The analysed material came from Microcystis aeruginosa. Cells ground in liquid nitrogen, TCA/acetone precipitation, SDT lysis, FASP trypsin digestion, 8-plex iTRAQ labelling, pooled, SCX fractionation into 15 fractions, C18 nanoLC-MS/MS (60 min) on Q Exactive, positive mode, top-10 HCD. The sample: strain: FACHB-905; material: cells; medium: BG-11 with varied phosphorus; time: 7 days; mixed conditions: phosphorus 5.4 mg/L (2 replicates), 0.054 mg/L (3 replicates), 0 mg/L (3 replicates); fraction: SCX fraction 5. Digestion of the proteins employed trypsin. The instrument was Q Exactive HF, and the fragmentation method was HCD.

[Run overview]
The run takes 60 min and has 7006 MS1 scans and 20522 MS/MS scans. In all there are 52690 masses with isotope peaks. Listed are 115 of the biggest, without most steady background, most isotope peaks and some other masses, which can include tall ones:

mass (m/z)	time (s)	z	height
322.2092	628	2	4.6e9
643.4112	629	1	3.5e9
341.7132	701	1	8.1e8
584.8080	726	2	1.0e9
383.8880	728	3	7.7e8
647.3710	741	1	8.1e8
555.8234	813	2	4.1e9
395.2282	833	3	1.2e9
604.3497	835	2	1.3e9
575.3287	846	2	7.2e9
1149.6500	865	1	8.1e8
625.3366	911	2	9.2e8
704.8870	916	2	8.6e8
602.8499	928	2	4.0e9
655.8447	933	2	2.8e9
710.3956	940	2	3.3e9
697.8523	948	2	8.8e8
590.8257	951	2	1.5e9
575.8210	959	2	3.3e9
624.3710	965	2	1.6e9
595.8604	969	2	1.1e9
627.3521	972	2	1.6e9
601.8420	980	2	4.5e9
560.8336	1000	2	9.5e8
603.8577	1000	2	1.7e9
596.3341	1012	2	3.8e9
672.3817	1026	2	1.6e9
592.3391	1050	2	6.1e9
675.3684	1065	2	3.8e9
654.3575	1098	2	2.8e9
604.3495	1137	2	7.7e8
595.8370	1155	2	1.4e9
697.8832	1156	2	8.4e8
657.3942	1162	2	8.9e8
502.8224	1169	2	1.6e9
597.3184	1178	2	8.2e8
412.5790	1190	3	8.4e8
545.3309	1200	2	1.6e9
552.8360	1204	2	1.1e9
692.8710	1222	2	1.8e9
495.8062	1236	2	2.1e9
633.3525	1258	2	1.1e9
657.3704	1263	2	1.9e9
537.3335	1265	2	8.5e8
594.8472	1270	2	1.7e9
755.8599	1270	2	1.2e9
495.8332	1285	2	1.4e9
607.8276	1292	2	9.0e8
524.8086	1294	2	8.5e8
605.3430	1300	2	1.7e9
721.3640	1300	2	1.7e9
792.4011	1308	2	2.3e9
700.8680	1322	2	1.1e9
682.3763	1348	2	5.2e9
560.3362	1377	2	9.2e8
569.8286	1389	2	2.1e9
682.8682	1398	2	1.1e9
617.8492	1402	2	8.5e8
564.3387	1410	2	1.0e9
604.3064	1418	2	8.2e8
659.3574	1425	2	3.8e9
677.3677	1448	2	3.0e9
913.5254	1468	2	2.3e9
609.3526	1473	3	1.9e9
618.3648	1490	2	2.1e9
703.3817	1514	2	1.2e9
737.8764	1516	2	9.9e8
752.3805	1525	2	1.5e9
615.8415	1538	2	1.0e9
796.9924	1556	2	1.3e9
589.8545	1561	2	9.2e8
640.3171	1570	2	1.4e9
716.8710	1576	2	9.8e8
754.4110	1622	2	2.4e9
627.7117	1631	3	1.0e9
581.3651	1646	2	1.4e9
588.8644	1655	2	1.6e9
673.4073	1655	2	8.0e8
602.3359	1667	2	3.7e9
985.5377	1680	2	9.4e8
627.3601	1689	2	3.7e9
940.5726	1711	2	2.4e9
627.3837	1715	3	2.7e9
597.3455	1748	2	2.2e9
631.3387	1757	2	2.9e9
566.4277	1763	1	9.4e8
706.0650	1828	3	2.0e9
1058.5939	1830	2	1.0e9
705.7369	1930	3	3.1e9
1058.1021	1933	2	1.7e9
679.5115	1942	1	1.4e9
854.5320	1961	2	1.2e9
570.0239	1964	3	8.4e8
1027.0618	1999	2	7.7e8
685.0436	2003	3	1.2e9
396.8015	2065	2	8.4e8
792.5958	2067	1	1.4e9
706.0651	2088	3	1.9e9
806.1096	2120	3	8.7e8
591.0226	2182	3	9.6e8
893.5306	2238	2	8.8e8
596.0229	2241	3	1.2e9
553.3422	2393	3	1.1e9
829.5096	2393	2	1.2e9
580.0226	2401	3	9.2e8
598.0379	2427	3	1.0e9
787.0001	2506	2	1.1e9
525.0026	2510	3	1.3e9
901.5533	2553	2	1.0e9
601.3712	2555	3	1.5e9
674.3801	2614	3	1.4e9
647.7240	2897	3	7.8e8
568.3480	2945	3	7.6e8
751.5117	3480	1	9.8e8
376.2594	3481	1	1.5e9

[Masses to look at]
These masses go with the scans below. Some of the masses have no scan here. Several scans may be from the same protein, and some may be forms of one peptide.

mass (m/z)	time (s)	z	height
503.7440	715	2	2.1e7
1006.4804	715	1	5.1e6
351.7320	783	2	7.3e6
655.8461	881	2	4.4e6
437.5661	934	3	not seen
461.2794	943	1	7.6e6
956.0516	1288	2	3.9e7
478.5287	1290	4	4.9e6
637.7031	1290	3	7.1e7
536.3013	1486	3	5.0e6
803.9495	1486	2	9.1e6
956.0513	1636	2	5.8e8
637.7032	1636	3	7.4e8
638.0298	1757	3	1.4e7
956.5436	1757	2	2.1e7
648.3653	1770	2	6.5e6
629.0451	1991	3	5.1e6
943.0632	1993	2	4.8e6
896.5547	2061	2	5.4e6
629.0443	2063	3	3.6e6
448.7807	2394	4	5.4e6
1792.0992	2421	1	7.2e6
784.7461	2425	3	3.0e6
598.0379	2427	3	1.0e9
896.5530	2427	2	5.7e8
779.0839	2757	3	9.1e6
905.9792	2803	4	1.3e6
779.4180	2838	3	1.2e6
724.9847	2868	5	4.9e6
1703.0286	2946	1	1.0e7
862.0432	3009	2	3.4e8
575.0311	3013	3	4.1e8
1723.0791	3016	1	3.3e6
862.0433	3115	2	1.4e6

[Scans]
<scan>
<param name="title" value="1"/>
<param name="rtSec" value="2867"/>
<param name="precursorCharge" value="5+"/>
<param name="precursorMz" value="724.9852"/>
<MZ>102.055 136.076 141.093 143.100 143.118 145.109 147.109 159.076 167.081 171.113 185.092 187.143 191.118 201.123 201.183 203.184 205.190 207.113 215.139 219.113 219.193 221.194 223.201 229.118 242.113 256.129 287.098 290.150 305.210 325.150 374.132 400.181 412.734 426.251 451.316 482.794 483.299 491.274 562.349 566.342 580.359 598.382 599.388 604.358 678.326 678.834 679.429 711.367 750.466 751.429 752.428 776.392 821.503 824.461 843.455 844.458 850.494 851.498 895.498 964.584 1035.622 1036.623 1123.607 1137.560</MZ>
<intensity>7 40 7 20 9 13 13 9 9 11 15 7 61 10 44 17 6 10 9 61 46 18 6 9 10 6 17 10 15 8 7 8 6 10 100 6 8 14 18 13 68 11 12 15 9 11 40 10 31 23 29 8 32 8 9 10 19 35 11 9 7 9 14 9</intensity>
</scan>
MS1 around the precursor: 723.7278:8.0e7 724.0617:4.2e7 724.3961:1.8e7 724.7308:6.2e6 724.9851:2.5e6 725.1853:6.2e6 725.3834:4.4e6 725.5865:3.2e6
Peptide: FAAGTDAIAHTLADLTATGTTTIIGGGDSVAAVEK[iTRAQ8plex] (0.60)
From: Phosphoglycerate kinase (pgk, B0JT86), if the peptide is right
Ion assignments:
* 451.316 = y1
* 580.359 = y2
* 679.429 = y3
* 750.466 = y4
* 821.503 = y5
* 219.113 = b2
* 290.150 = b3
* 678.326 = b14++
* 562.349 = y2-H2O
* 751.429 = y13-H2O++
* 776.392 = b16-H2O++
* 191.118 = a2
* 143.118 = IG-CO internal
* 159.076 = GT internal
* 171.113 = IG internal
* 187.143 = TL-CO internal
* 201.123 = DL-CO internal
* 215.139 = TL internal
* 229.118 = DL internal
* 287.098 = GGGD internal
* 102.055 = imm(E)
* 305.210 = tag ion
* 678.834 = b14++ M+1

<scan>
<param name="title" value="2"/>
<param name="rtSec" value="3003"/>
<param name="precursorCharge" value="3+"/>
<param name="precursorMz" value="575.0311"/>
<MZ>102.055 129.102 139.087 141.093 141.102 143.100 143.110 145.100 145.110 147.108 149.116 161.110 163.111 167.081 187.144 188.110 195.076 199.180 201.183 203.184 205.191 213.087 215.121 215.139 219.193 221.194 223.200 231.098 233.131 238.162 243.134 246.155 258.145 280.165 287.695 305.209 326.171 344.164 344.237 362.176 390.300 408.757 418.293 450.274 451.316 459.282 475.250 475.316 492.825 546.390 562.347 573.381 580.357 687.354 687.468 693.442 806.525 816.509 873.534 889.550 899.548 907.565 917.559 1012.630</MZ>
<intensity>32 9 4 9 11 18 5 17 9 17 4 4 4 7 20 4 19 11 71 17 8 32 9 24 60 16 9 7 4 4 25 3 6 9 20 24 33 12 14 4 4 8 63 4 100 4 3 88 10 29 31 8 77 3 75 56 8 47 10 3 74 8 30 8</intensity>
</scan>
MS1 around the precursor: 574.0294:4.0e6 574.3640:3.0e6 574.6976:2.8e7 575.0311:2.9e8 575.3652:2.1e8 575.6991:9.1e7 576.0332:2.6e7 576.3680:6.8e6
Peptide: [iTRAQ8plex]-IGVIETLLEK[iTRAQ8plex] (0.99)
From: Phosphoglycerate kinase (pgk, B0JT86)
Ion assignments:
* 451.316 = y1
* 580.357 = y2
* 693.442 = y3
* 806.525 = y4
* 907.565 = y5
* 418.293 = b1
* 475.316 = b2
* 687.468 = b4
* 816.509 = b5
* 917.559 = b6
* 562.347 = y2-H2O
* 899.548 = b6-H2O
* 1012.630 = b7-H2O
* 390.300 = a1
* 546.390 = a3
* 187.144 = TL-CO internal
* 213.087 = ET-H2O internal
* 215.139 = TL internal
* 231.098 = ET internal
* 243.134 = IE internal
* 102.055 = imm(E)
* 305.209 = tag ion

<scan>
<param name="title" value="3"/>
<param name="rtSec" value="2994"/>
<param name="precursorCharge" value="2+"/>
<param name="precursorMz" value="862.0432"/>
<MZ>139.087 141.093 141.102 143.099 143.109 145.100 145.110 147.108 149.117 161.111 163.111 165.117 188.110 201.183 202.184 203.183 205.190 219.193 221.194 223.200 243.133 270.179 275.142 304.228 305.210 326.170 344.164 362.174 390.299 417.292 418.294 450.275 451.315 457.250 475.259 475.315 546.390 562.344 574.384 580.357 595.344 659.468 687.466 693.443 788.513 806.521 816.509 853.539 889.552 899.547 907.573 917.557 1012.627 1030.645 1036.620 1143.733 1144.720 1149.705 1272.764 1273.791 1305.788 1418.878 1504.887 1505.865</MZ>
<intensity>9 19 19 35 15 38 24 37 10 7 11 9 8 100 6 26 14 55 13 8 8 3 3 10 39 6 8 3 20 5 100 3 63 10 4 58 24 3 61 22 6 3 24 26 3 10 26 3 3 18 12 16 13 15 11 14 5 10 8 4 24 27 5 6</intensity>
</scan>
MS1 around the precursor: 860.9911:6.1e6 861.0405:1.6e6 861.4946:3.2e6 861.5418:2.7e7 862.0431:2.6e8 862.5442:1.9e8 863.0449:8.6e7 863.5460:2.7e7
The same neutral mass as scan 2, in a different charge state and at about the same time. Shared peaks include that scan's b4, b5, b6, y1, y2, y3, y4 and y5.
Peptide: [iTRAQ8plex]-IGVIETLLEK[iTRAQ8plex] (0.99)
From: Phosphoglycerate kinase (pgk, B0JT86)
Ion assignments:
* 451.315 = y1
* 580.357 = y2
* 693.443 = y3
* 806.521 = y4
* 907.573 = y5
* 1036.620 = y6
* 1149.705 = y7
* 1305.788 = y9
* 418.294 = b1
* 475.315 = b2
* 574.384 = b3
* 687.466 = b4
* 816.509 = b5
* 917.557 = b6
* 1030.645 = b7
* 1143.733 = b8
* 1272.764 = b9
* 562.344 = y2-H2O
* 788.513 = y4-H2O
* 889.552 = y5-H2O
* 899.547 = b6-H2O
* 1012.627 = b7-H2O
* 390.299 = a1
* 546.390 = a3
* 659.468 = a4
* 853.539 = precursor-NH3++
* 243.133 = IE internal
* 270.179 = GVI internal
* 305.210 = tag ion

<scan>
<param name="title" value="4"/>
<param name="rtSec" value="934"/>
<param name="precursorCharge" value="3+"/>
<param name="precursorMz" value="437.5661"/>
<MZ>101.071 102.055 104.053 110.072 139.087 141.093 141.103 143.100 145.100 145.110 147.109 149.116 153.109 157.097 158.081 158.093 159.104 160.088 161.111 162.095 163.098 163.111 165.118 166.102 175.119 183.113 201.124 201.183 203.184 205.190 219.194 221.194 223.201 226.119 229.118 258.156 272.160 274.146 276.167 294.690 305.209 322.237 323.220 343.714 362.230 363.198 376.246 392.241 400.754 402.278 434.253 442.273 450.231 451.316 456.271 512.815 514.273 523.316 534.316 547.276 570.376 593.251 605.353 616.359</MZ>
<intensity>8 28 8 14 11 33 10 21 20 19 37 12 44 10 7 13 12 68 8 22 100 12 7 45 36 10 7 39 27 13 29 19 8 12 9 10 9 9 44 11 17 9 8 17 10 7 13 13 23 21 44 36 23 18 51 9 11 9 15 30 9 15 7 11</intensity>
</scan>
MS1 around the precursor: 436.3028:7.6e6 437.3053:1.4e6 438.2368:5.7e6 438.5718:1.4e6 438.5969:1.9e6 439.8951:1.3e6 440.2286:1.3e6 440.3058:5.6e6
Peptide: [iTRAQ8plex]-ATGAISDDTR (0.90)
From: Phosphoglycerate kinase (pgk, B0JT86)
Ion assignments:
* 175.119 = y1
* 276.167 = y2
* 593.251 = y5
* 376.246 = b1
* 534.316 = b3
* 605.353 = b4
* 158.093 = y1-NH3
* 258.156 = y2-H2O
* 305.209 = tag ion

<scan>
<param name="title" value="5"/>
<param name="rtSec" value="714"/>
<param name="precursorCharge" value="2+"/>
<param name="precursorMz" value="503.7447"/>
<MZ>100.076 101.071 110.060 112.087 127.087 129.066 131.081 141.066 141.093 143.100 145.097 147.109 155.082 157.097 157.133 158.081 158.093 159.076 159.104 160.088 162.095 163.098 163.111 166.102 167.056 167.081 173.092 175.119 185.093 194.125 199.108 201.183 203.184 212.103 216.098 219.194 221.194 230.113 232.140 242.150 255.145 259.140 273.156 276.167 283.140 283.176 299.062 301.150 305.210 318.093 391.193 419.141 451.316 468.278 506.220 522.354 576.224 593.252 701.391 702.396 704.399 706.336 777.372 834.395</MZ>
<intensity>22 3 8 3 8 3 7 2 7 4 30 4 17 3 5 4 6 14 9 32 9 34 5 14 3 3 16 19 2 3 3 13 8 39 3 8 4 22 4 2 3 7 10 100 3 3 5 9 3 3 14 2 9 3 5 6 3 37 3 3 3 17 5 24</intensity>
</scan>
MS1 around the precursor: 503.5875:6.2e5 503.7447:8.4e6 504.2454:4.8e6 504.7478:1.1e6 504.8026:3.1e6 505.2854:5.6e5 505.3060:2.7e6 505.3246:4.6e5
Compared with scan 4, this peptide measures about 304.20 Da lighter. Recurring here: that scan's y1, y2 and y5. Shifted by that mass: that scan's b3 to 230.113, b4 to 301.150.
Peptide: ATGAISDDTR (0.99)
From: Phosphoglycerate kinase (pgk, B0JT86)
Ion assignments:
* 175.119 = y1
* 276.167 = y2
* 391.193 = y3
* 506.220 = y4
* 593.252 = y5
* 706.336 = y6
* 777.372 = y7
* 834.395 = y8
* 173.092 = b2
* 230.113 = b3
* 301.150 = b4
* 158.093 = y1-NH3
* 259.140 = y2-NH3
* 576.224 = y5-NH3
* 155.082 = b2-H2O
* 212.103 = b3-H2O
* 283.140 = b4-H2O
* 145.097 = a2
* 273.156 = a4
* 101.071 = GA-CO internal
* 129.066 = GA internal
* 131.081 = TG-CO internal
* 141.066 = TG-H2O internal
* 159.076 = TG internal
* 242.150 = GAI internal
* 318.093 = SDD internal
* 419.141 = SDDT internal
* 112.087 = imm(R-NH3)

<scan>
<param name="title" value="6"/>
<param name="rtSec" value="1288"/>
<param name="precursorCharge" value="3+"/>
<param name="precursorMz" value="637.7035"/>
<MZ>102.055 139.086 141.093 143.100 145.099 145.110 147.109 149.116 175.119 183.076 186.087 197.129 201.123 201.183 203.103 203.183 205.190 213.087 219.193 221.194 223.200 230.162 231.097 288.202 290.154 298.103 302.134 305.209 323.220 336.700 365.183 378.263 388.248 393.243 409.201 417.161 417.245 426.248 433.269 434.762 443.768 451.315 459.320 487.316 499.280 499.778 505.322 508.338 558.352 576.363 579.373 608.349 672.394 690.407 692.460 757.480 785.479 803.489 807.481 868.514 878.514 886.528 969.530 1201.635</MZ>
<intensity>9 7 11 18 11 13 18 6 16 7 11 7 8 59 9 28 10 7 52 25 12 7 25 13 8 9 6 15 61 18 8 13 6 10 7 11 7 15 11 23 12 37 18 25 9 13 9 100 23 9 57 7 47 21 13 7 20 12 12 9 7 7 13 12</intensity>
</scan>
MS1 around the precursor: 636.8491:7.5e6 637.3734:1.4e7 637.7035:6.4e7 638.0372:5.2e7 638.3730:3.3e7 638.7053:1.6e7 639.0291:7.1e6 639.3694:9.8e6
Peptide: [iTRAQ8plex]-TVANLTEADLAGK[iTRAQ8plex] (0.99)
From: Phosphoglycerate kinase (pgk, B0JT86)
Ion assignments:
* 451.315 = y1
* 508.338 = y2
* 579.373 = y3
* 692.460 = y4
* 807.481 = y5
* 878.514 = y6
* 505.322 = b2
* 576.363 = b3
* 690.407 = b4
* 803.489 = b5
* 487.316 = b2-H2O
* 558.352 = b3-H2O
* 672.394 = b4-H2O
* 785.479 = b5-H2O
* 886.528 = b6-H2O
* 1201.635 = b9-H2O
* 378.263 = a1
* 302.134 = TEA internal
* 417.161 = TEAD internal
* 102.055 = imm(E)
* 305.209 = tag ion

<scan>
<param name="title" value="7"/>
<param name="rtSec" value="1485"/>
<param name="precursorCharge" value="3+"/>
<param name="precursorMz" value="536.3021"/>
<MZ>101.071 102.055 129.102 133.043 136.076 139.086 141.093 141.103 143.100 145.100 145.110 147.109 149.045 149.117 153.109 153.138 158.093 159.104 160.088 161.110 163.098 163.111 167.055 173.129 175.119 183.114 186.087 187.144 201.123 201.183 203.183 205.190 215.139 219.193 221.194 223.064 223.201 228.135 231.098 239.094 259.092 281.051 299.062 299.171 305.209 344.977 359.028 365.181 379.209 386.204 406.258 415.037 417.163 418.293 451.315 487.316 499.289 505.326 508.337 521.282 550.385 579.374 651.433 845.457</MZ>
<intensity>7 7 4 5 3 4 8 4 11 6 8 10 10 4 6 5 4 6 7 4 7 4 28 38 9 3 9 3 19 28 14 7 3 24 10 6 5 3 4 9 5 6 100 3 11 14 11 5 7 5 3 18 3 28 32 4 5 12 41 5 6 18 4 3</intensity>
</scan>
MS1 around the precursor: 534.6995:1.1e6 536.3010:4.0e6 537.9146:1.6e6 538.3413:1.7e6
Compared with scan 6, the neutral mass is about 304.20 Da lighter. Recurring here: that scan's y1, y2 and y3. Shifted by that mass: scan 6's b2 to 201.123, b4 to 386.204, b5 to 499.289.
Peptide: TVANLTEADLAGK[iTRAQ8plex] (0.99)
From: Phosphoglycerate kinase (pgk, B0JT86)
Ion assignments:
* 451.315 = y1
* 508.337 = y2
* 579.374 = y3
* 201.123 = b2
* 386.204 = b4
* 499.289 = b5
* 183.114 = b2-H2O
* 173.129 = a2
* 299.171 = ANL internal
* 417.163 = TEAD internal
* 102.055 = imm(E)

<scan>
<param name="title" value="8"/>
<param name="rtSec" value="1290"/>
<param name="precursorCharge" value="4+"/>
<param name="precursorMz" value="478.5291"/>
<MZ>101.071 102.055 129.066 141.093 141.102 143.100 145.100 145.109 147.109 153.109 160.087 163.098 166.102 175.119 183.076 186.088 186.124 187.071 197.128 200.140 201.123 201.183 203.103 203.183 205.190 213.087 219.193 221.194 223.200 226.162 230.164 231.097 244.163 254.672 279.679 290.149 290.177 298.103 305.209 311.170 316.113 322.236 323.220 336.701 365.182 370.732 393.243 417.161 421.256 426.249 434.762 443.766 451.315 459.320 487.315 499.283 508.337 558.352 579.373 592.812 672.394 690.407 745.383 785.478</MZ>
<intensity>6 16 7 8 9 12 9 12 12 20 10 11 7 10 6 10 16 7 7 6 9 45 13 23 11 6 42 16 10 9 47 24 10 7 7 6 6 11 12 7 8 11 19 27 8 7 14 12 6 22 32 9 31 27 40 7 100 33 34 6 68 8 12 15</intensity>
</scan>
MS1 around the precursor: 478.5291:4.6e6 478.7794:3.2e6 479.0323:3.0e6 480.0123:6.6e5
Same neutral mass as scan 6, in a different charge state and at about the same time. Recurring here: that scan's b4, y1, y2 and y3.
Peptide: [iTRAQ8plex]-TVANLTEADLAGK[iTRAQ8plex] (0.90)
From: Phosphoglycerate kinase (pgk, B0JT86)
Ion assignments:
* 451.315 = y1
* 226.162 = y1++
* 508.337 = y2
* 254.672 = y2++
* 579.373 = y3
* 690.407 = b4
* 487.315 = b2-H2O
* 558.352 = b3-H2O
* 672.394 = b4-H2O
* 785.478 = b5-H2O
* 298.103 = EAD-H2O internal
* 316.113 = EAD internal
* 417.161 = TEAD internal
* 102.055 = imm(E)
* 305.209 = tag ion

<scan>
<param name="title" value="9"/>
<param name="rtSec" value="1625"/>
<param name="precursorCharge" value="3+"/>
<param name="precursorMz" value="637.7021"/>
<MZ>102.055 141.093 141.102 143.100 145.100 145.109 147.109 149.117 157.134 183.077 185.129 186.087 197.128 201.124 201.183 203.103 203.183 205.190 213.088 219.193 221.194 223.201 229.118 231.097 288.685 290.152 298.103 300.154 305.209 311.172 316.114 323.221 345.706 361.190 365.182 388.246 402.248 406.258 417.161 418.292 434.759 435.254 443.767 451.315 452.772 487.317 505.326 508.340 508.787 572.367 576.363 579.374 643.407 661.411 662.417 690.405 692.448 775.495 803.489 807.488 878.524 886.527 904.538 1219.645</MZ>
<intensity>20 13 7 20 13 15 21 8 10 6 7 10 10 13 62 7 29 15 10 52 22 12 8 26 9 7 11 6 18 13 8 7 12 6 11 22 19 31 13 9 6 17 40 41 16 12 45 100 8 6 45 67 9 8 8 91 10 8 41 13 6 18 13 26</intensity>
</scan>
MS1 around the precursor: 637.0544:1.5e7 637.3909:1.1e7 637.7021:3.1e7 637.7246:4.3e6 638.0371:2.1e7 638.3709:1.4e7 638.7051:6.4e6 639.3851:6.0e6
The same neutral mass as scan 8, at another charge, but 6 min later. Shared peaks include scan 8's b4, y1, y2 and y3.
Peptide: [iTRAQ8plex]-TVANLTEADLAGK[iTRAQ8plex] (0.99)
From: Phosphoglycerate kinase (pgk, B0JT86)
Ion assignments:
* 451.315 = y1
* 508.340 = y2
* 579.374 = y3
* 692.448 = y4
* 807.488 = y5
* 878.524 = y6
* 406.258 = b1
* 505.326 = b2
* 576.363 = b3
* 690.405 = b4
* 803.489 = b5
* 904.538 = b6
* 1219.645 = b9
* 487.317 = b2-H2O
* 886.527 = b6-H2O
* 775.495 = a5
* 157.134 = LA-CO internal
* 185.129 = LA internal
* 186.087 = AN internal
* 201.124 = DL-CO internal
* 203.103 = TE-CO internal
* 213.088 = TE-H2O internal
* 229.118 = DL internal
* 231.097 = TE internal
* 298.103 = EAD-H2O internal
* 300.154 = ADL internal
* 316.114 = EAD internal
* 417.161 = TEAD internal
* 102.055 = imm(E)
* 305.209 = tag ion

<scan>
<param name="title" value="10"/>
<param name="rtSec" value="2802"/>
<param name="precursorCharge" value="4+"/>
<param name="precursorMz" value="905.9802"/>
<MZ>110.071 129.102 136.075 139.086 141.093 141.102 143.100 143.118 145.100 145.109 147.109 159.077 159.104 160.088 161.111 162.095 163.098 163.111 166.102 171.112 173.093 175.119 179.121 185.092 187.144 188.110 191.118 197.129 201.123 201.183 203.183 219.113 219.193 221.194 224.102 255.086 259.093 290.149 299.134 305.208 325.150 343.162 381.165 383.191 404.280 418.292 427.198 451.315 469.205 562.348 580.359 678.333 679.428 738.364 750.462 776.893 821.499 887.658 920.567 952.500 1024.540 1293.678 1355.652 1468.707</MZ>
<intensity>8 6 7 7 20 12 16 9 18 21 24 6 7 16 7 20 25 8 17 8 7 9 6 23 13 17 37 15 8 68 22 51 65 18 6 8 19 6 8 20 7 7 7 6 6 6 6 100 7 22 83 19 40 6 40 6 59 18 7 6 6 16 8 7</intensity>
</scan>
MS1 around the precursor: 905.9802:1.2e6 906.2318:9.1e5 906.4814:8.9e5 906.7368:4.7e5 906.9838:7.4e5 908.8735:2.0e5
Peptide: FAAGTDAIAHTLADLTATGTTTIIGGGDSVAAVEK[iTRAQ8plex] (0.90)
From: Phosphoglycerate kinase (pgk, B0JT86)
Ion assignments:
* 451.315 = y1
* 580.359 = y2
* 679.428 = y3
* 750.462 = y4
* 821.499 = y5
* 920.567 = y6
* 1293.678 = y11
* 219.113 = b2
* 290.149 = b3
* 1355.652 = b14
* 678.333 = b14++
* 562.348 = y2-H2O
* 191.118 = a2
* 143.118 = IG-CO internal
* 159.077 = GT internal
* 171.112 = IG internal
* 173.093 = TA internal
* 110.071 = imm(H)

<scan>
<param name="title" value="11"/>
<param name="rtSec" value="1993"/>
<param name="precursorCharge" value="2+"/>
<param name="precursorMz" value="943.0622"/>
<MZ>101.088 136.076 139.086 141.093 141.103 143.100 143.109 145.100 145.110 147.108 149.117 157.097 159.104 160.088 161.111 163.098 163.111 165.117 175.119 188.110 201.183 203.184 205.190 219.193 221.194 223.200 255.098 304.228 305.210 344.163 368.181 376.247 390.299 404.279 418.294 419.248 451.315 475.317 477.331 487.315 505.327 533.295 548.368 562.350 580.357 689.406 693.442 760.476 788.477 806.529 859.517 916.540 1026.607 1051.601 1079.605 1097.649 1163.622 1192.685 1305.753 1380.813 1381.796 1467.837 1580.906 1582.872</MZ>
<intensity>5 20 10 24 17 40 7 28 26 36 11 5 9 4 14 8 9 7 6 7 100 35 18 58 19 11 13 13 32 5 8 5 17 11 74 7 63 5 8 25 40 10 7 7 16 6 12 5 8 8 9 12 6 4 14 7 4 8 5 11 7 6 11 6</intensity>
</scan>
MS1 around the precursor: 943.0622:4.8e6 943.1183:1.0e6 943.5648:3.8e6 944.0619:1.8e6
Peptide: [iTRAQ8plex]-LSPSVAGYLIEK[iTRAQ8plex] (0.99)
From: Phosphoglycerate kinase (pgk, B0JT86)
Ion assignments:
* 451.315 = y1
* 580.357 = y2
* 693.442 = y3
* 806.529 = y4
* 1026.607 = y6
* 1097.649 = y7
* 1380.813 = y10
* 1467.837 = y11
* 418.294 = b1
* 505.327 = b2
* 689.406 = b4
* 788.477 = b5
* 859.517 = b6
* 916.540 = b7
* 1079.605 = b8
* 1192.685 = b9
* 1305.753 = b10
* 562.350 = y2-H2O
* 487.315 = b2-H2O
* 390.299 = a1
* 477.331 = a2
* 1051.601 = a8
* 136.076 = imm(Y)
* 305.210 = tag ion

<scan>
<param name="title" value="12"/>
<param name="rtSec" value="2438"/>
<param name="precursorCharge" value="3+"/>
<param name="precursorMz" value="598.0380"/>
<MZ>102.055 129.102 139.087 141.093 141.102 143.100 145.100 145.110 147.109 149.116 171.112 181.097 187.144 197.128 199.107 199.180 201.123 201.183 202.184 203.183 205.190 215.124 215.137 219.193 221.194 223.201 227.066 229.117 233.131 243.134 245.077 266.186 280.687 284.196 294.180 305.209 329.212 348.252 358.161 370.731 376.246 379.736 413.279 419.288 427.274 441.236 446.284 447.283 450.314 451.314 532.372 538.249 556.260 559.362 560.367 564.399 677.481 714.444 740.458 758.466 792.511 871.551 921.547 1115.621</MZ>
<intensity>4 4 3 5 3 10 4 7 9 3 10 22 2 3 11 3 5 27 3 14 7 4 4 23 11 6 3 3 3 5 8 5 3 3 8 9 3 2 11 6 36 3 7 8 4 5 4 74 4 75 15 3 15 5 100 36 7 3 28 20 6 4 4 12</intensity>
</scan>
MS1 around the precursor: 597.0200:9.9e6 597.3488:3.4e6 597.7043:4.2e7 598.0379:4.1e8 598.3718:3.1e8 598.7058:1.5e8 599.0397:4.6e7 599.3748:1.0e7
Peptide: [iTRAQ8plex]-AALPTIEDLIK[iTRAQ8plex] (0.99)
From: Phosphoglycerate kinase (pgk, B0JT86)
Ion assignments:
* 451.314 = y1
* 564.399 = y2
* 677.481 = y3
* 792.511 = y4
* 921.547 = y5
* 376.246 = b1
* 447.283 = b2
* 560.367 = b3
* 758.466 = b5
* 871.551 = b6
* 1115.621 = b8
* 740.458 = b5-H2O
* 348.252 = a1
* 419.288 = a2
* 532.372 = a3
* 171.112 = PT-CO internal
* 181.097 = PT-H2O internal
* 187.144 = TI-CO internal
* 197.128 = TI-H2O internal
* 199.107 = PT internal
* 201.123 = DL-CO internal
* 215.137 = TI internal
* 227.066 = ED-H2O internal
* 229.117 = DL internal
* 243.134 = IE internal
* 245.077 = ED internal
* 358.161 = IED internal
* 556.260 = PTIED internal
* 102.055 = imm(E)
* 305.209 = tag ion

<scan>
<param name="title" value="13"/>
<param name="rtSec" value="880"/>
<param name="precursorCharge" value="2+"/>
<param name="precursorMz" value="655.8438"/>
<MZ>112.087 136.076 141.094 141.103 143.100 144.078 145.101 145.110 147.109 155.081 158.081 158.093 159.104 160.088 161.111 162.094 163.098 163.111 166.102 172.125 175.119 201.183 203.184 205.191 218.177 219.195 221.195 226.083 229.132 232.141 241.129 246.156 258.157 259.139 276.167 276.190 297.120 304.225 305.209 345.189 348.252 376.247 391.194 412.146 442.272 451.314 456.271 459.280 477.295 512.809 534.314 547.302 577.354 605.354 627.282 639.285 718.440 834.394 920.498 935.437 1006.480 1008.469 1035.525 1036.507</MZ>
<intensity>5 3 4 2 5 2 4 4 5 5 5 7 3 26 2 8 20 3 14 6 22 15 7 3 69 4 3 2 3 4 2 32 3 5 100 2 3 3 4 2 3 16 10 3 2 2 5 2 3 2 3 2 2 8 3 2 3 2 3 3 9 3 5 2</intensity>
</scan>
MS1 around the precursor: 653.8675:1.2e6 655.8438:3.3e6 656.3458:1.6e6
Same neutral mass as scan 4, in a different charge state. The peaks in common include scan 4's b1, b3, b4, y1 and y2.
Peptide: [iTRAQ8plex]-ATGAISDDTR (0.99)
From: Phosphoglycerate kinase (pgk, B0JT86)
Ion assignments:
* 175.119 = y1
* 276.167 = y2
* 391.194 = y3
* 834.394 = y8
* 935.437 = y9
* 376.247 = b1
* 477.295 = b2
* 534.314 = b3
* 605.354 = b4
* 718.440 = b5
* 920.498 = b7
* 1035.525 = b8
* 158.093 = y1-NH3
* 258.157 = y2-H2O
* 259.139 = y2-NH3
* 459.280 = b2-H2O
* 348.252 = a1
* 112.087 = imm(R-NH3)

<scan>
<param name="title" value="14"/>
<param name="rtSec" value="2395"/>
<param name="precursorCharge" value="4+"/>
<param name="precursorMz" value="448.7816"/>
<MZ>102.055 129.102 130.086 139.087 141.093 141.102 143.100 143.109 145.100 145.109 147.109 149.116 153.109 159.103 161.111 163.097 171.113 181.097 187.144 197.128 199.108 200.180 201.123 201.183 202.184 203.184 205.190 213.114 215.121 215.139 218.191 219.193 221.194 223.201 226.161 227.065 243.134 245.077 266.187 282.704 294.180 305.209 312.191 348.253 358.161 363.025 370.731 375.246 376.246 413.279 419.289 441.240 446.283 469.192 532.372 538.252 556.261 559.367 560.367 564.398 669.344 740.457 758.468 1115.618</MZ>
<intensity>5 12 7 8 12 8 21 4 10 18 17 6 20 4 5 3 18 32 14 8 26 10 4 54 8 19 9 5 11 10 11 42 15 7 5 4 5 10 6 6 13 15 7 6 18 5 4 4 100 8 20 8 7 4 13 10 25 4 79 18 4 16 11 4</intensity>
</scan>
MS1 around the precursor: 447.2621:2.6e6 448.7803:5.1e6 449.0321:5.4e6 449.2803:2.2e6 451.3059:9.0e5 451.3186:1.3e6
The same neutral mass as scan 12, at another charge. Shared peaks include scan 12's b1, b3, b5, b8 and y2.
Peptide: [iTRAQ8plex]-AALPTIEDLIK[iTRAQ8plex] (0.99)
From: Phosphoglycerate kinase (pgk, B0JT86)
Ion assignments:
* 226.161 = y1++
* 564.398 = y2
* 282.704 = y2++
* 376.246 = b1
* 560.367 = b3
* 758.468 = b5
* 1115.618 = b8
* 740.457 = b5-H2O
* 348.253 = a1
* 419.289 = a2
* 532.372 = a3
* 294.180 = LPT-H2O internal
* 312.191 = LPT internal
* 358.161 = IED internal
* 556.261 = PTIED internal
* 669.344 = PTIEDL internal
* 102.055 = imm(E)
* 305.209 = tag ion

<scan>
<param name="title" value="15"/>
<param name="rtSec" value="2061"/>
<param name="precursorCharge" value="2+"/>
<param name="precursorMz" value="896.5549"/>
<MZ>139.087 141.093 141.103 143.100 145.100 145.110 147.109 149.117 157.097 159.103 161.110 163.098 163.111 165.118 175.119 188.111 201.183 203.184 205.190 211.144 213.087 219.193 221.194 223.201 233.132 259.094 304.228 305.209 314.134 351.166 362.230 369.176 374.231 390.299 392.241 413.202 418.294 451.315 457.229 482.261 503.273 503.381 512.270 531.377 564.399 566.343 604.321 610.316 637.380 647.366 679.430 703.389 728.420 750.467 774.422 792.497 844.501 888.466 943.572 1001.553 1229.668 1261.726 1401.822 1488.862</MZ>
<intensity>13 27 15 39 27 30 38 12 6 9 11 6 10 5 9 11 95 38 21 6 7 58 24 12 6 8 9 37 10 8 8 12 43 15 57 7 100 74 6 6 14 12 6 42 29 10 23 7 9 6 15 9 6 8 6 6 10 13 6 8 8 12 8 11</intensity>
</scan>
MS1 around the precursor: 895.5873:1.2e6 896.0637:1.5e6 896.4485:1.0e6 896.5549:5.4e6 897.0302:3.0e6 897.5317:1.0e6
Peptide: [iTRAQ8plex]-LLPTDVVLADK[iTRAQ8plex] (0.99)
From: Phosphoglycerate kinase (pgk, B0JT86)
Ion assignments:
* 451.315 = y1
* 566.343 = y2
* 637.380 = y3
* 750.467 = y4
* 1261.726 = y9
* 418.294 = b1
* 531.377 = b2
* 844.501 = b5
* 943.572 = b6
* 390.299 = a1
* 503.381 = a2
* 314.134 = PTD internal
* 413.202 = PTDV internal
* 512.270 = PTDVV internal
* 305.209 = tag ion

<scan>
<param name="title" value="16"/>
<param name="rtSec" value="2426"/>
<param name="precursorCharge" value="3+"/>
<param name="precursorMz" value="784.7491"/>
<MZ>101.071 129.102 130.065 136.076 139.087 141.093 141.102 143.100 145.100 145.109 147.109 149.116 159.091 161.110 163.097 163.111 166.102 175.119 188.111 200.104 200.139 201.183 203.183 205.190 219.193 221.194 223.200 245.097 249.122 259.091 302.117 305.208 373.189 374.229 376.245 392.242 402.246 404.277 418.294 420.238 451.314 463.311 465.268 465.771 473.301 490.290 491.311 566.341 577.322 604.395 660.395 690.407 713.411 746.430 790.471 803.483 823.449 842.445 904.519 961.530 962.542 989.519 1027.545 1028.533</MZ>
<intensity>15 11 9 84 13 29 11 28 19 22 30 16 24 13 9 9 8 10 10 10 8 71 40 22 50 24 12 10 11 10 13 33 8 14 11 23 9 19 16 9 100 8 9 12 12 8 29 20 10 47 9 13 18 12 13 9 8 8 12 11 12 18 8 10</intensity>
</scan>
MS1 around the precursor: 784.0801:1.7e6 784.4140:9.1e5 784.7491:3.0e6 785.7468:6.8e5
Peptide: [iTRAQ8plex]-SVLWNGPM[Oxidation]GVFEFDK[iTRAQ8plex] as its M+2 isotope (0.99)
From: Phosphoglycerate kinase (pgk, B0JT86)
Ion assignments:
* 451.314 = y1
* 566.341 = y2
* 713.411 = y3
* 842.445 = y4
* 989.519 = y5
* 392.242 = b1
* 491.311 = b2
* 604.395 = b3
* 790.471 = b4
* 904.519 = b5
* 961.530 = b6
* 473.301 = b2-H2O
* 463.311 = a2
* 302.117 = GPM[Oxidation] internal
* 159.091 = imm(W)
* 305.208 = tag ion

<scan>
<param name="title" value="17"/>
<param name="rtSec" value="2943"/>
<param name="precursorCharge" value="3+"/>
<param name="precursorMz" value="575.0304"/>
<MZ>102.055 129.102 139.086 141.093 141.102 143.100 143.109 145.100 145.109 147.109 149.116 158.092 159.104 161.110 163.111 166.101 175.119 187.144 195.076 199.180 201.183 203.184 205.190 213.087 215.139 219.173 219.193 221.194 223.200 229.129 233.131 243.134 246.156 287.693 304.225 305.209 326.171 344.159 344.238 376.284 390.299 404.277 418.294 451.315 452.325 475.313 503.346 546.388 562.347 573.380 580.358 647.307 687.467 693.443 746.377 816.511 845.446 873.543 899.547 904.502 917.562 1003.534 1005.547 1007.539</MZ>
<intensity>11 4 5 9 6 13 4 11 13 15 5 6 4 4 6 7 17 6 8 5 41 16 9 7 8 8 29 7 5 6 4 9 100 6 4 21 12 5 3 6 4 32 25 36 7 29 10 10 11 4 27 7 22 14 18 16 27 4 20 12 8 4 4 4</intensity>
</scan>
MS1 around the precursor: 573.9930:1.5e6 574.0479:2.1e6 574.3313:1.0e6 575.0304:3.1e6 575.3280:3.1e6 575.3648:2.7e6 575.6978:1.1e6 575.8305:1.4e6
Same precursor as scan 2. Recurring here: scan 2's b1, b2, b4, b5, b6, y1, y2 and y3.
Peptide: [iTRAQ8plex]-IGVIETLLEK[iTRAQ8plex] (0.99)
From: Phosphoglycerate kinase (pgk, B0JT86)
Ion assignments:
* 451.315 = y1
* 580.358 = y2
* 693.443 = y3
* 418.294 = b1
* 475.313 = b2
* 687.467 = b4
* 816.511 = b5
* 917.562 = b6
* 562.347 = y2-H2O
* 899.547 = b6-H2O
* 390.299 = a1
* 546.388 = a3
* 102.055 = imm(E)
* 305.209 = tag ion

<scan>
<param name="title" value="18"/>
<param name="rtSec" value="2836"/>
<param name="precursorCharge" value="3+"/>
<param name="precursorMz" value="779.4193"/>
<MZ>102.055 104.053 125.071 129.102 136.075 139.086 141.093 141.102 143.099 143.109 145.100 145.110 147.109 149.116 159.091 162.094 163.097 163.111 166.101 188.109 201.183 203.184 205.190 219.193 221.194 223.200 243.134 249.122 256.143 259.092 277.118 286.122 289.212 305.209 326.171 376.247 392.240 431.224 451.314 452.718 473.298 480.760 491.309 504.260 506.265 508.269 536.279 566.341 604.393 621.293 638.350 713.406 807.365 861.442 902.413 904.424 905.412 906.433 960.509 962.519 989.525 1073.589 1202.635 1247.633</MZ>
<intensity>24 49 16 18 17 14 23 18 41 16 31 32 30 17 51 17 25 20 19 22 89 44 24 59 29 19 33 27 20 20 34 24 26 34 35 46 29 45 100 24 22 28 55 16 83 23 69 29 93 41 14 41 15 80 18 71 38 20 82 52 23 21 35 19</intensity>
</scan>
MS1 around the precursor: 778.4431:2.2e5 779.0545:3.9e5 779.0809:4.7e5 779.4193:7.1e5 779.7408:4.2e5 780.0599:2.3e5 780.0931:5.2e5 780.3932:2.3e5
Peptide: [iTRAQ8plex]-SVLWN[Deamidated]GPMGVFEFDK[iTRAQ8plex] as its M+1 isotope (0.90)
From: Phosphoglycerate kinase (pgk, B0JT86)
Ion assignments:
* 451.314 = y1
* 566.341 = y2
* 713.406 = y3
* 989.525 = y5
* 392.240 = b1
* 491.309 = b2
* 604.393 = b3
* 962.519 = b6
* 1247.633 = b9
* 536.279 = y6-NH3++
* 473.298 = b2-H2O
* 286.122 = GPM internal
* 102.055 = imm(E)
* 104.053 = imm(M)
* 159.091 = imm(W)
* 305.209 = tag ion

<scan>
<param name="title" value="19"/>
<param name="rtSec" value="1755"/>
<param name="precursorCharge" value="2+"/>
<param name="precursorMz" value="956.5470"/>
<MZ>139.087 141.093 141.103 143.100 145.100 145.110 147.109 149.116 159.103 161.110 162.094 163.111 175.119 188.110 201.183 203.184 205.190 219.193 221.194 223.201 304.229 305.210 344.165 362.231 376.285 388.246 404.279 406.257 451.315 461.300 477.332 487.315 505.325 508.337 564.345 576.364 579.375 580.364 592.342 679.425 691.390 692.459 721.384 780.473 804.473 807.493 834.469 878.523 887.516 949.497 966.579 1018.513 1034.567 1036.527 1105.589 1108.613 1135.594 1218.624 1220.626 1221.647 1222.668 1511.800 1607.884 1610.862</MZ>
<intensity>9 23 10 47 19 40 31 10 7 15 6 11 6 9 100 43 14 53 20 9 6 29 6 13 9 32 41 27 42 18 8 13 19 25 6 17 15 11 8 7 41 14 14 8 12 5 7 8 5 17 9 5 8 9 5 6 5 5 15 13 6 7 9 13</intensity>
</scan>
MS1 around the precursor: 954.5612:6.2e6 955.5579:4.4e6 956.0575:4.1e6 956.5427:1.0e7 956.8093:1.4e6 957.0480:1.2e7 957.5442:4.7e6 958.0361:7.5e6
Against scan 6, this peptide measures about 0.99 Da heavier. The peaks in common include scan 6's b2, b3, y1, y2, y3, y4, y5 and y6. Moved by the same mass: that scan's b4 to 691.390, b5 to 804.473.
Peptide: [iTRAQ8plex]-TVAN[Deamidated]LTEADLAGK[iTRAQ8plex] (0.99)
From: Phosphoglycerate kinase (pgk, B0JT86)
Ion assignments:
* 451.315 = y1
* 508.337 = y2
* 579.375 = y3
* 692.459 = y4
* 807.493 = y5
* 878.523 = y6
* 1108.613 = y8
* 406.257 = b1
* 505.325 = b2
* 576.364 = b3
* 691.390 = b4
* 804.473 = b5
* 1034.567 = b7
* 1105.589 = b8
* 1220.626 = b9
* 487.315 = b2-H2O
* 887.516 = b6-H2O
* 477.332 = a2
* 305.210 = tag ion

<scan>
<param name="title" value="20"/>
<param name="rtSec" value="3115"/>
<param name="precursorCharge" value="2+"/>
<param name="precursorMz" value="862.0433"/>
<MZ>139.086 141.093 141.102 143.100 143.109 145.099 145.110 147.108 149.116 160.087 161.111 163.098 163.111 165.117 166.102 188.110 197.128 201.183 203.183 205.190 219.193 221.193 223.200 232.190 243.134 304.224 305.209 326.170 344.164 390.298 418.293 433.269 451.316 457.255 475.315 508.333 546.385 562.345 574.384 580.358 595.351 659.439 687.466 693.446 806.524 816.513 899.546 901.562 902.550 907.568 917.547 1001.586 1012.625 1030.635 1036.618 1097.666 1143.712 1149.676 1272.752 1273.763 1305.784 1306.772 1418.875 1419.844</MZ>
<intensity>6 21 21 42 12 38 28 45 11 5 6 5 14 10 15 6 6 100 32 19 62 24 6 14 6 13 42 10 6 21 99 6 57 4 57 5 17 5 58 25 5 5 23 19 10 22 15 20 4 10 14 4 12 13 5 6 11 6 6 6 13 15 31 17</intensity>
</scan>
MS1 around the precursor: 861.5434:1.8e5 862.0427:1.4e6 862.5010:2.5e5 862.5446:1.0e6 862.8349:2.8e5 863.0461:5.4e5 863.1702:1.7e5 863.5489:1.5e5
Same precursor as scan 3, but 2 min later. Shared peaks include that scan's b9, y1, y2, y3, y4, y5, y6 and y9.
Peptide: [iTRAQ8plex]-IGVIETLLEK[iTRAQ8plex] (0.99)
From: Phosphoglycerate kinase (pgk, B0JT86)
Ion assignments:
* 451.316 = y1
* 580.358 = y2
* 693.446 = y3
* 806.524 = y4
* 907.568 = y5
* 1036.618 = y6
* 1149.676 = y7
* 1305.784 = y9
* 418.293 = b1
* 475.315 = b2
* 574.384 = b3
* 687.466 = b4
* 816.513 = b5
* 917.547 = b6
* 1030.635 = b7
* 1143.712 = b8
* 1272.752 = b9
* 562.345 = y2-H2O
* 899.546 = b6-H2O
* 1012.625 = b7-H2O
* 390.298 = a1
* 546.385 = a3
* 243.134 = IE internal
* 305.209 = tag ion
* 1273.763 = b9 M+1

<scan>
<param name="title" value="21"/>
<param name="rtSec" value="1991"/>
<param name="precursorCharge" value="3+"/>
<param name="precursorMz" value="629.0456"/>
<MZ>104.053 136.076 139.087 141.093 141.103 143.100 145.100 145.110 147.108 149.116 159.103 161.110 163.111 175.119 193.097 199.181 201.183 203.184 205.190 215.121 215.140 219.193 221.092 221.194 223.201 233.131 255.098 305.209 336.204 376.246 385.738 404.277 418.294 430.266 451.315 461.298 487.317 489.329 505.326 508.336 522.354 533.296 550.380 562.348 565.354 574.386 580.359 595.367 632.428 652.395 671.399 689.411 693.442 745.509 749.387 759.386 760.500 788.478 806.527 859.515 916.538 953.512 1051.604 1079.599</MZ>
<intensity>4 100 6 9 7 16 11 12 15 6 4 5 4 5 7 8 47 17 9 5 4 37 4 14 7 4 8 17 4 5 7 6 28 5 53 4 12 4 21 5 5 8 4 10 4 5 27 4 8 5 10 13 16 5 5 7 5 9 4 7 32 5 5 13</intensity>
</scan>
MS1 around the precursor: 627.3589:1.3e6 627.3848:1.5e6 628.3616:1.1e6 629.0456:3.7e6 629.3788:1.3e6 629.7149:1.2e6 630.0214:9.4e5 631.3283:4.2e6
The same neutral mass as scan 11, in a different charge state and at about the same time. Recurring here: that scan's b5, b6, b7, b8, y1, y2, y3 and y4.
Peptide: [iTRAQ8plex]-LSPSVAGYLIEK[iTRAQ8plex] (0.99)
From: Phosphoglycerate kinase (pgk, B0JT86)
Ion assignments:
* 451.315 = y1
* 580.359 = y2
* 693.442 = y3
* 806.527 = y4
* 418.294 = b1
* 505.326 = b2
* 689.411 = b4
* 788.478 = b5
* 859.515 = b6
* 916.538 = b7
* 1079.599 = b8
* 562.348 = y2-H2O
* 487.317 = b2-H2O
* 671.399 = b4-H2O
* 574.386 = a3
* 1051.604 = a8
* 193.097 = GY-CO internal
* 221.092 = GY internal
* 136.076 = imm(Y)
* 305.209 = tag ion

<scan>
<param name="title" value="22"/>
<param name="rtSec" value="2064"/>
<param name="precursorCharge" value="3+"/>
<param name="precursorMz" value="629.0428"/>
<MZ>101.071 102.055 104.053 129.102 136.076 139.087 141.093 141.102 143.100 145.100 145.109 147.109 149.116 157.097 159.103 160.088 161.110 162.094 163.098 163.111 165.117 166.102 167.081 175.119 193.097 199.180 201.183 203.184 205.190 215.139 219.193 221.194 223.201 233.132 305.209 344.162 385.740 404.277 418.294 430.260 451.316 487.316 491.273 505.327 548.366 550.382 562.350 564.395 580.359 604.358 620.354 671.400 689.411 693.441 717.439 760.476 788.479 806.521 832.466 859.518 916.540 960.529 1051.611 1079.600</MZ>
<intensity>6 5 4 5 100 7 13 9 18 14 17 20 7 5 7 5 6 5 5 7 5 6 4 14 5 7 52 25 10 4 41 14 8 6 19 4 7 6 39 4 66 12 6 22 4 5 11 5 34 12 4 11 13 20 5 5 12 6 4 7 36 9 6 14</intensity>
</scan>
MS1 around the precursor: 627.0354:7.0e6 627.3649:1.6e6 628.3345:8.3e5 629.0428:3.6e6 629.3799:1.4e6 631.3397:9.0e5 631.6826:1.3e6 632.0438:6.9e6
Same neutral mass as scan 11, in a different charge state. Shared peaks include that scan's b5, b6, b7, b8, y1, y2, y3 and y4.
Peptide: [iTRAQ8plex]-LSPSVAGYLIEK[iTRAQ8plex] (0.99)
From: Phosphoglycerate kinase (pgk, B0JT86)
Ion assignments:
* 451.316 = y1
* 580.359 = y2
* 693.441 = y3
* 806.521 = y4
* 418.294 = b1
* 505.327 = b2
* 689.411 = b4
* 788.479 = b5
* 859.518 = b6
* 916.540 = b7
* 1079.600 = b8
* 562.350 = y2-H2O
* 487.316 = b2-H2O
* 671.400 = b4-H2O
* 1051.611 = a8
* 102.055 = imm(E)
* 136.076 = imm(Y)
* 305.209 = tag ion

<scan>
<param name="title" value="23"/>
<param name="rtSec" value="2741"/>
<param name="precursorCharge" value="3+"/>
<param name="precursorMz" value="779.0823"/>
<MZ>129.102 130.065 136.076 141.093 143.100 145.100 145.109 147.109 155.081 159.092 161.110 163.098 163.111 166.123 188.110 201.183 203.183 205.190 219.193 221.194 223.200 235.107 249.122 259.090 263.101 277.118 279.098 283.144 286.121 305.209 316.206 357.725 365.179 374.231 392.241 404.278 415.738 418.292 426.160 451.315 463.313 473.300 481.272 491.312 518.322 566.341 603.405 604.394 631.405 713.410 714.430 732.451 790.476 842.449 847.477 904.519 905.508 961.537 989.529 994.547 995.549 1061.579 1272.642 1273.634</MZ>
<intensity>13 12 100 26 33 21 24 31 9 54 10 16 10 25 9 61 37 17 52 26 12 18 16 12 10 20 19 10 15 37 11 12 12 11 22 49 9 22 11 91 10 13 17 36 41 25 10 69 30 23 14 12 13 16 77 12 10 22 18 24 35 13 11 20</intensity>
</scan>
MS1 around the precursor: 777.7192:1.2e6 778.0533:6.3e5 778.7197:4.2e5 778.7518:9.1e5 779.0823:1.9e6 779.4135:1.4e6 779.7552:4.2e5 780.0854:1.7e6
Peptide: [iTRAQ8plex]-SVLWNGPMGVFEFDK[iTRAQ8plex] as its M+1 isotope (0.99)
From: Phosphoglycerate kinase (pgk, B0JT86)
Ion assignments:
* 451.315 = y1
* 566.341 = y2
* 713.410 = y3
* 842.449 = y4
* 989.529 = y5
* 392.241 = b1
* 491.312 = b2
* 604.394 = b3
* 790.476 = b4
* 904.519 = b5
* 961.537 = b6
* 473.300 = b2-H2O
* 463.313 = a2
* 286.121 = GPM internal
* 159.092 = imm(W)
* 305.209 = tag ion

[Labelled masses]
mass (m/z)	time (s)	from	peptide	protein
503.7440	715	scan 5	ATGAISDDTR	pgk
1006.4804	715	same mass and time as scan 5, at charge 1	ATGAISDDTR	pgk
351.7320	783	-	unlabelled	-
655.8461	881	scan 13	[iTRAQ8plex]-ATGAISDDTR	pgk
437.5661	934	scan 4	[iTRAQ8plex]-ATGAISDDTR	pgk
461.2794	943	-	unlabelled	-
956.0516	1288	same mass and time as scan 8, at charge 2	[iTRAQ8plex]-TVANLTEADLAGK[iTRAQ8plex]	pgk
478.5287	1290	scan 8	[iTRAQ8plex]-TVANLTEADLAGK[iTRAQ8plex]	pgk
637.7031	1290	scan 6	[iTRAQ8plex]-TVANLTEADLAGK[iTRAQ8plex]	pgk
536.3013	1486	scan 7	TVANLTEADLAGK[iTRAQ8plex]	pgk
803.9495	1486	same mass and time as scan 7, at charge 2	TVANLTEADLAGK[iTRAQ8plex]	pgk
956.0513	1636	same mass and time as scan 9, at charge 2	[iTRAQ8plex]-TVANLTEADLAGK[iTRAQ8plex]	pgk
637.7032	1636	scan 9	[iTRAQ8plex]-TVANLTEADLAGK[iTRAQ8plex]	pgk
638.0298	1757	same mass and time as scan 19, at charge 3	[iTRAQ8plex]-TVAN[Deamidated]LTEADLAGK[iTRAQ8plex]	pgk
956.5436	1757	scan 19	[iTRAQ8plex]-TVAN[Deamidated]LTEADLAGK[iTRAQ8plex]	pgk
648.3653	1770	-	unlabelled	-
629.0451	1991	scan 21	[iTRAQ8plex]-LSPSVAGYLIEK[iTRAQ8plex]	pgk
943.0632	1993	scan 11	[iTRAQ8plex]-LSPSVAGYLIEK[iTRAQ8plex]	pgk
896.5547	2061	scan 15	[iTRAQ8plex]-LLPTDVVLADK[iTRAQ8plex]	pgk
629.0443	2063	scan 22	[iTRAQ8plex]-LSPSVAGYLIEK[iTRAQ8plex]	pgk
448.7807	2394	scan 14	[iTRAQ8plex]-AALPTIEDLIK[iTRAQ8plex]	pgk
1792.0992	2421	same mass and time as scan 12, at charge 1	[iTRAQ8plex]-AALPTIEDLIK[iTRAQ8plex]	pgk
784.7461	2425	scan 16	[iTRAQ8plex]-SVLWNGPM[Oxidation]GVFEFDK[iTRAQ8plex] as its M+2 isotope	pgk
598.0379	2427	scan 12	[iTRAQ8plex]-AALPTIEDLIK[iTRAQ8plex]	pgk
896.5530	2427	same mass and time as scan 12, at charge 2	[iTRAQ8plex]-AALPTIEDLIK[iTRAQ8plex]	pgk
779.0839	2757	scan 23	[iTRAQ8plex]-SVLWNGPMGVFEFDK[iTRAQ8plex] as its M+1 isotope	pgk
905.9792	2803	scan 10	FAAGTDAIAHTLADLTATGTTTIIGGGDSVAAVEK[iTRAQ8plex]	pgk
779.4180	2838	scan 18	[iTRAQ8plex]-SVLWN[Deamidated]GPMGVFEFDK[iTRAQ8plex] as its M+1 isotope	pgk
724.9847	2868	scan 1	FAAGTDAIAHTLADLTATGTTTIIGGGDSVAAVEK[iTRAQ8plex] (uncertain)	pgk, if the peptide is right
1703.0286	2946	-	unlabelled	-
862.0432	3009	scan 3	[iTRAQ8plex]-IGVIETLLEK[iTRAQ8plex]	pgk
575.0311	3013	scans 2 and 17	[iTRAQ8plex]-IGVIETLLEK[iTRAQ8plex]	pgk
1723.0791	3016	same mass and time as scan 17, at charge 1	[iTRAQ8plex]-IGVIETLLEK[iTRAQ8plex]	pgk
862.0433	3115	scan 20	[iTRAQ8plex]-IGVIETLLEK[iTRAQ8plex]	pgk

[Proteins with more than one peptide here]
- Scans 2, 3, 4, 5, 6, 7, 8, 9, 10, 11, 12, 13, 14, 15, 16, 17, 18, 19, 20, 21, 22 and 23: 8 peptides of Phosphoglycerate kinase (pgk, B0JT86). These scans cover residues 5-17, 32-41, 44-54, 168-179, 208-217, 267-277 and 318-367 of its 402 residues. Scan 1 may belong here too.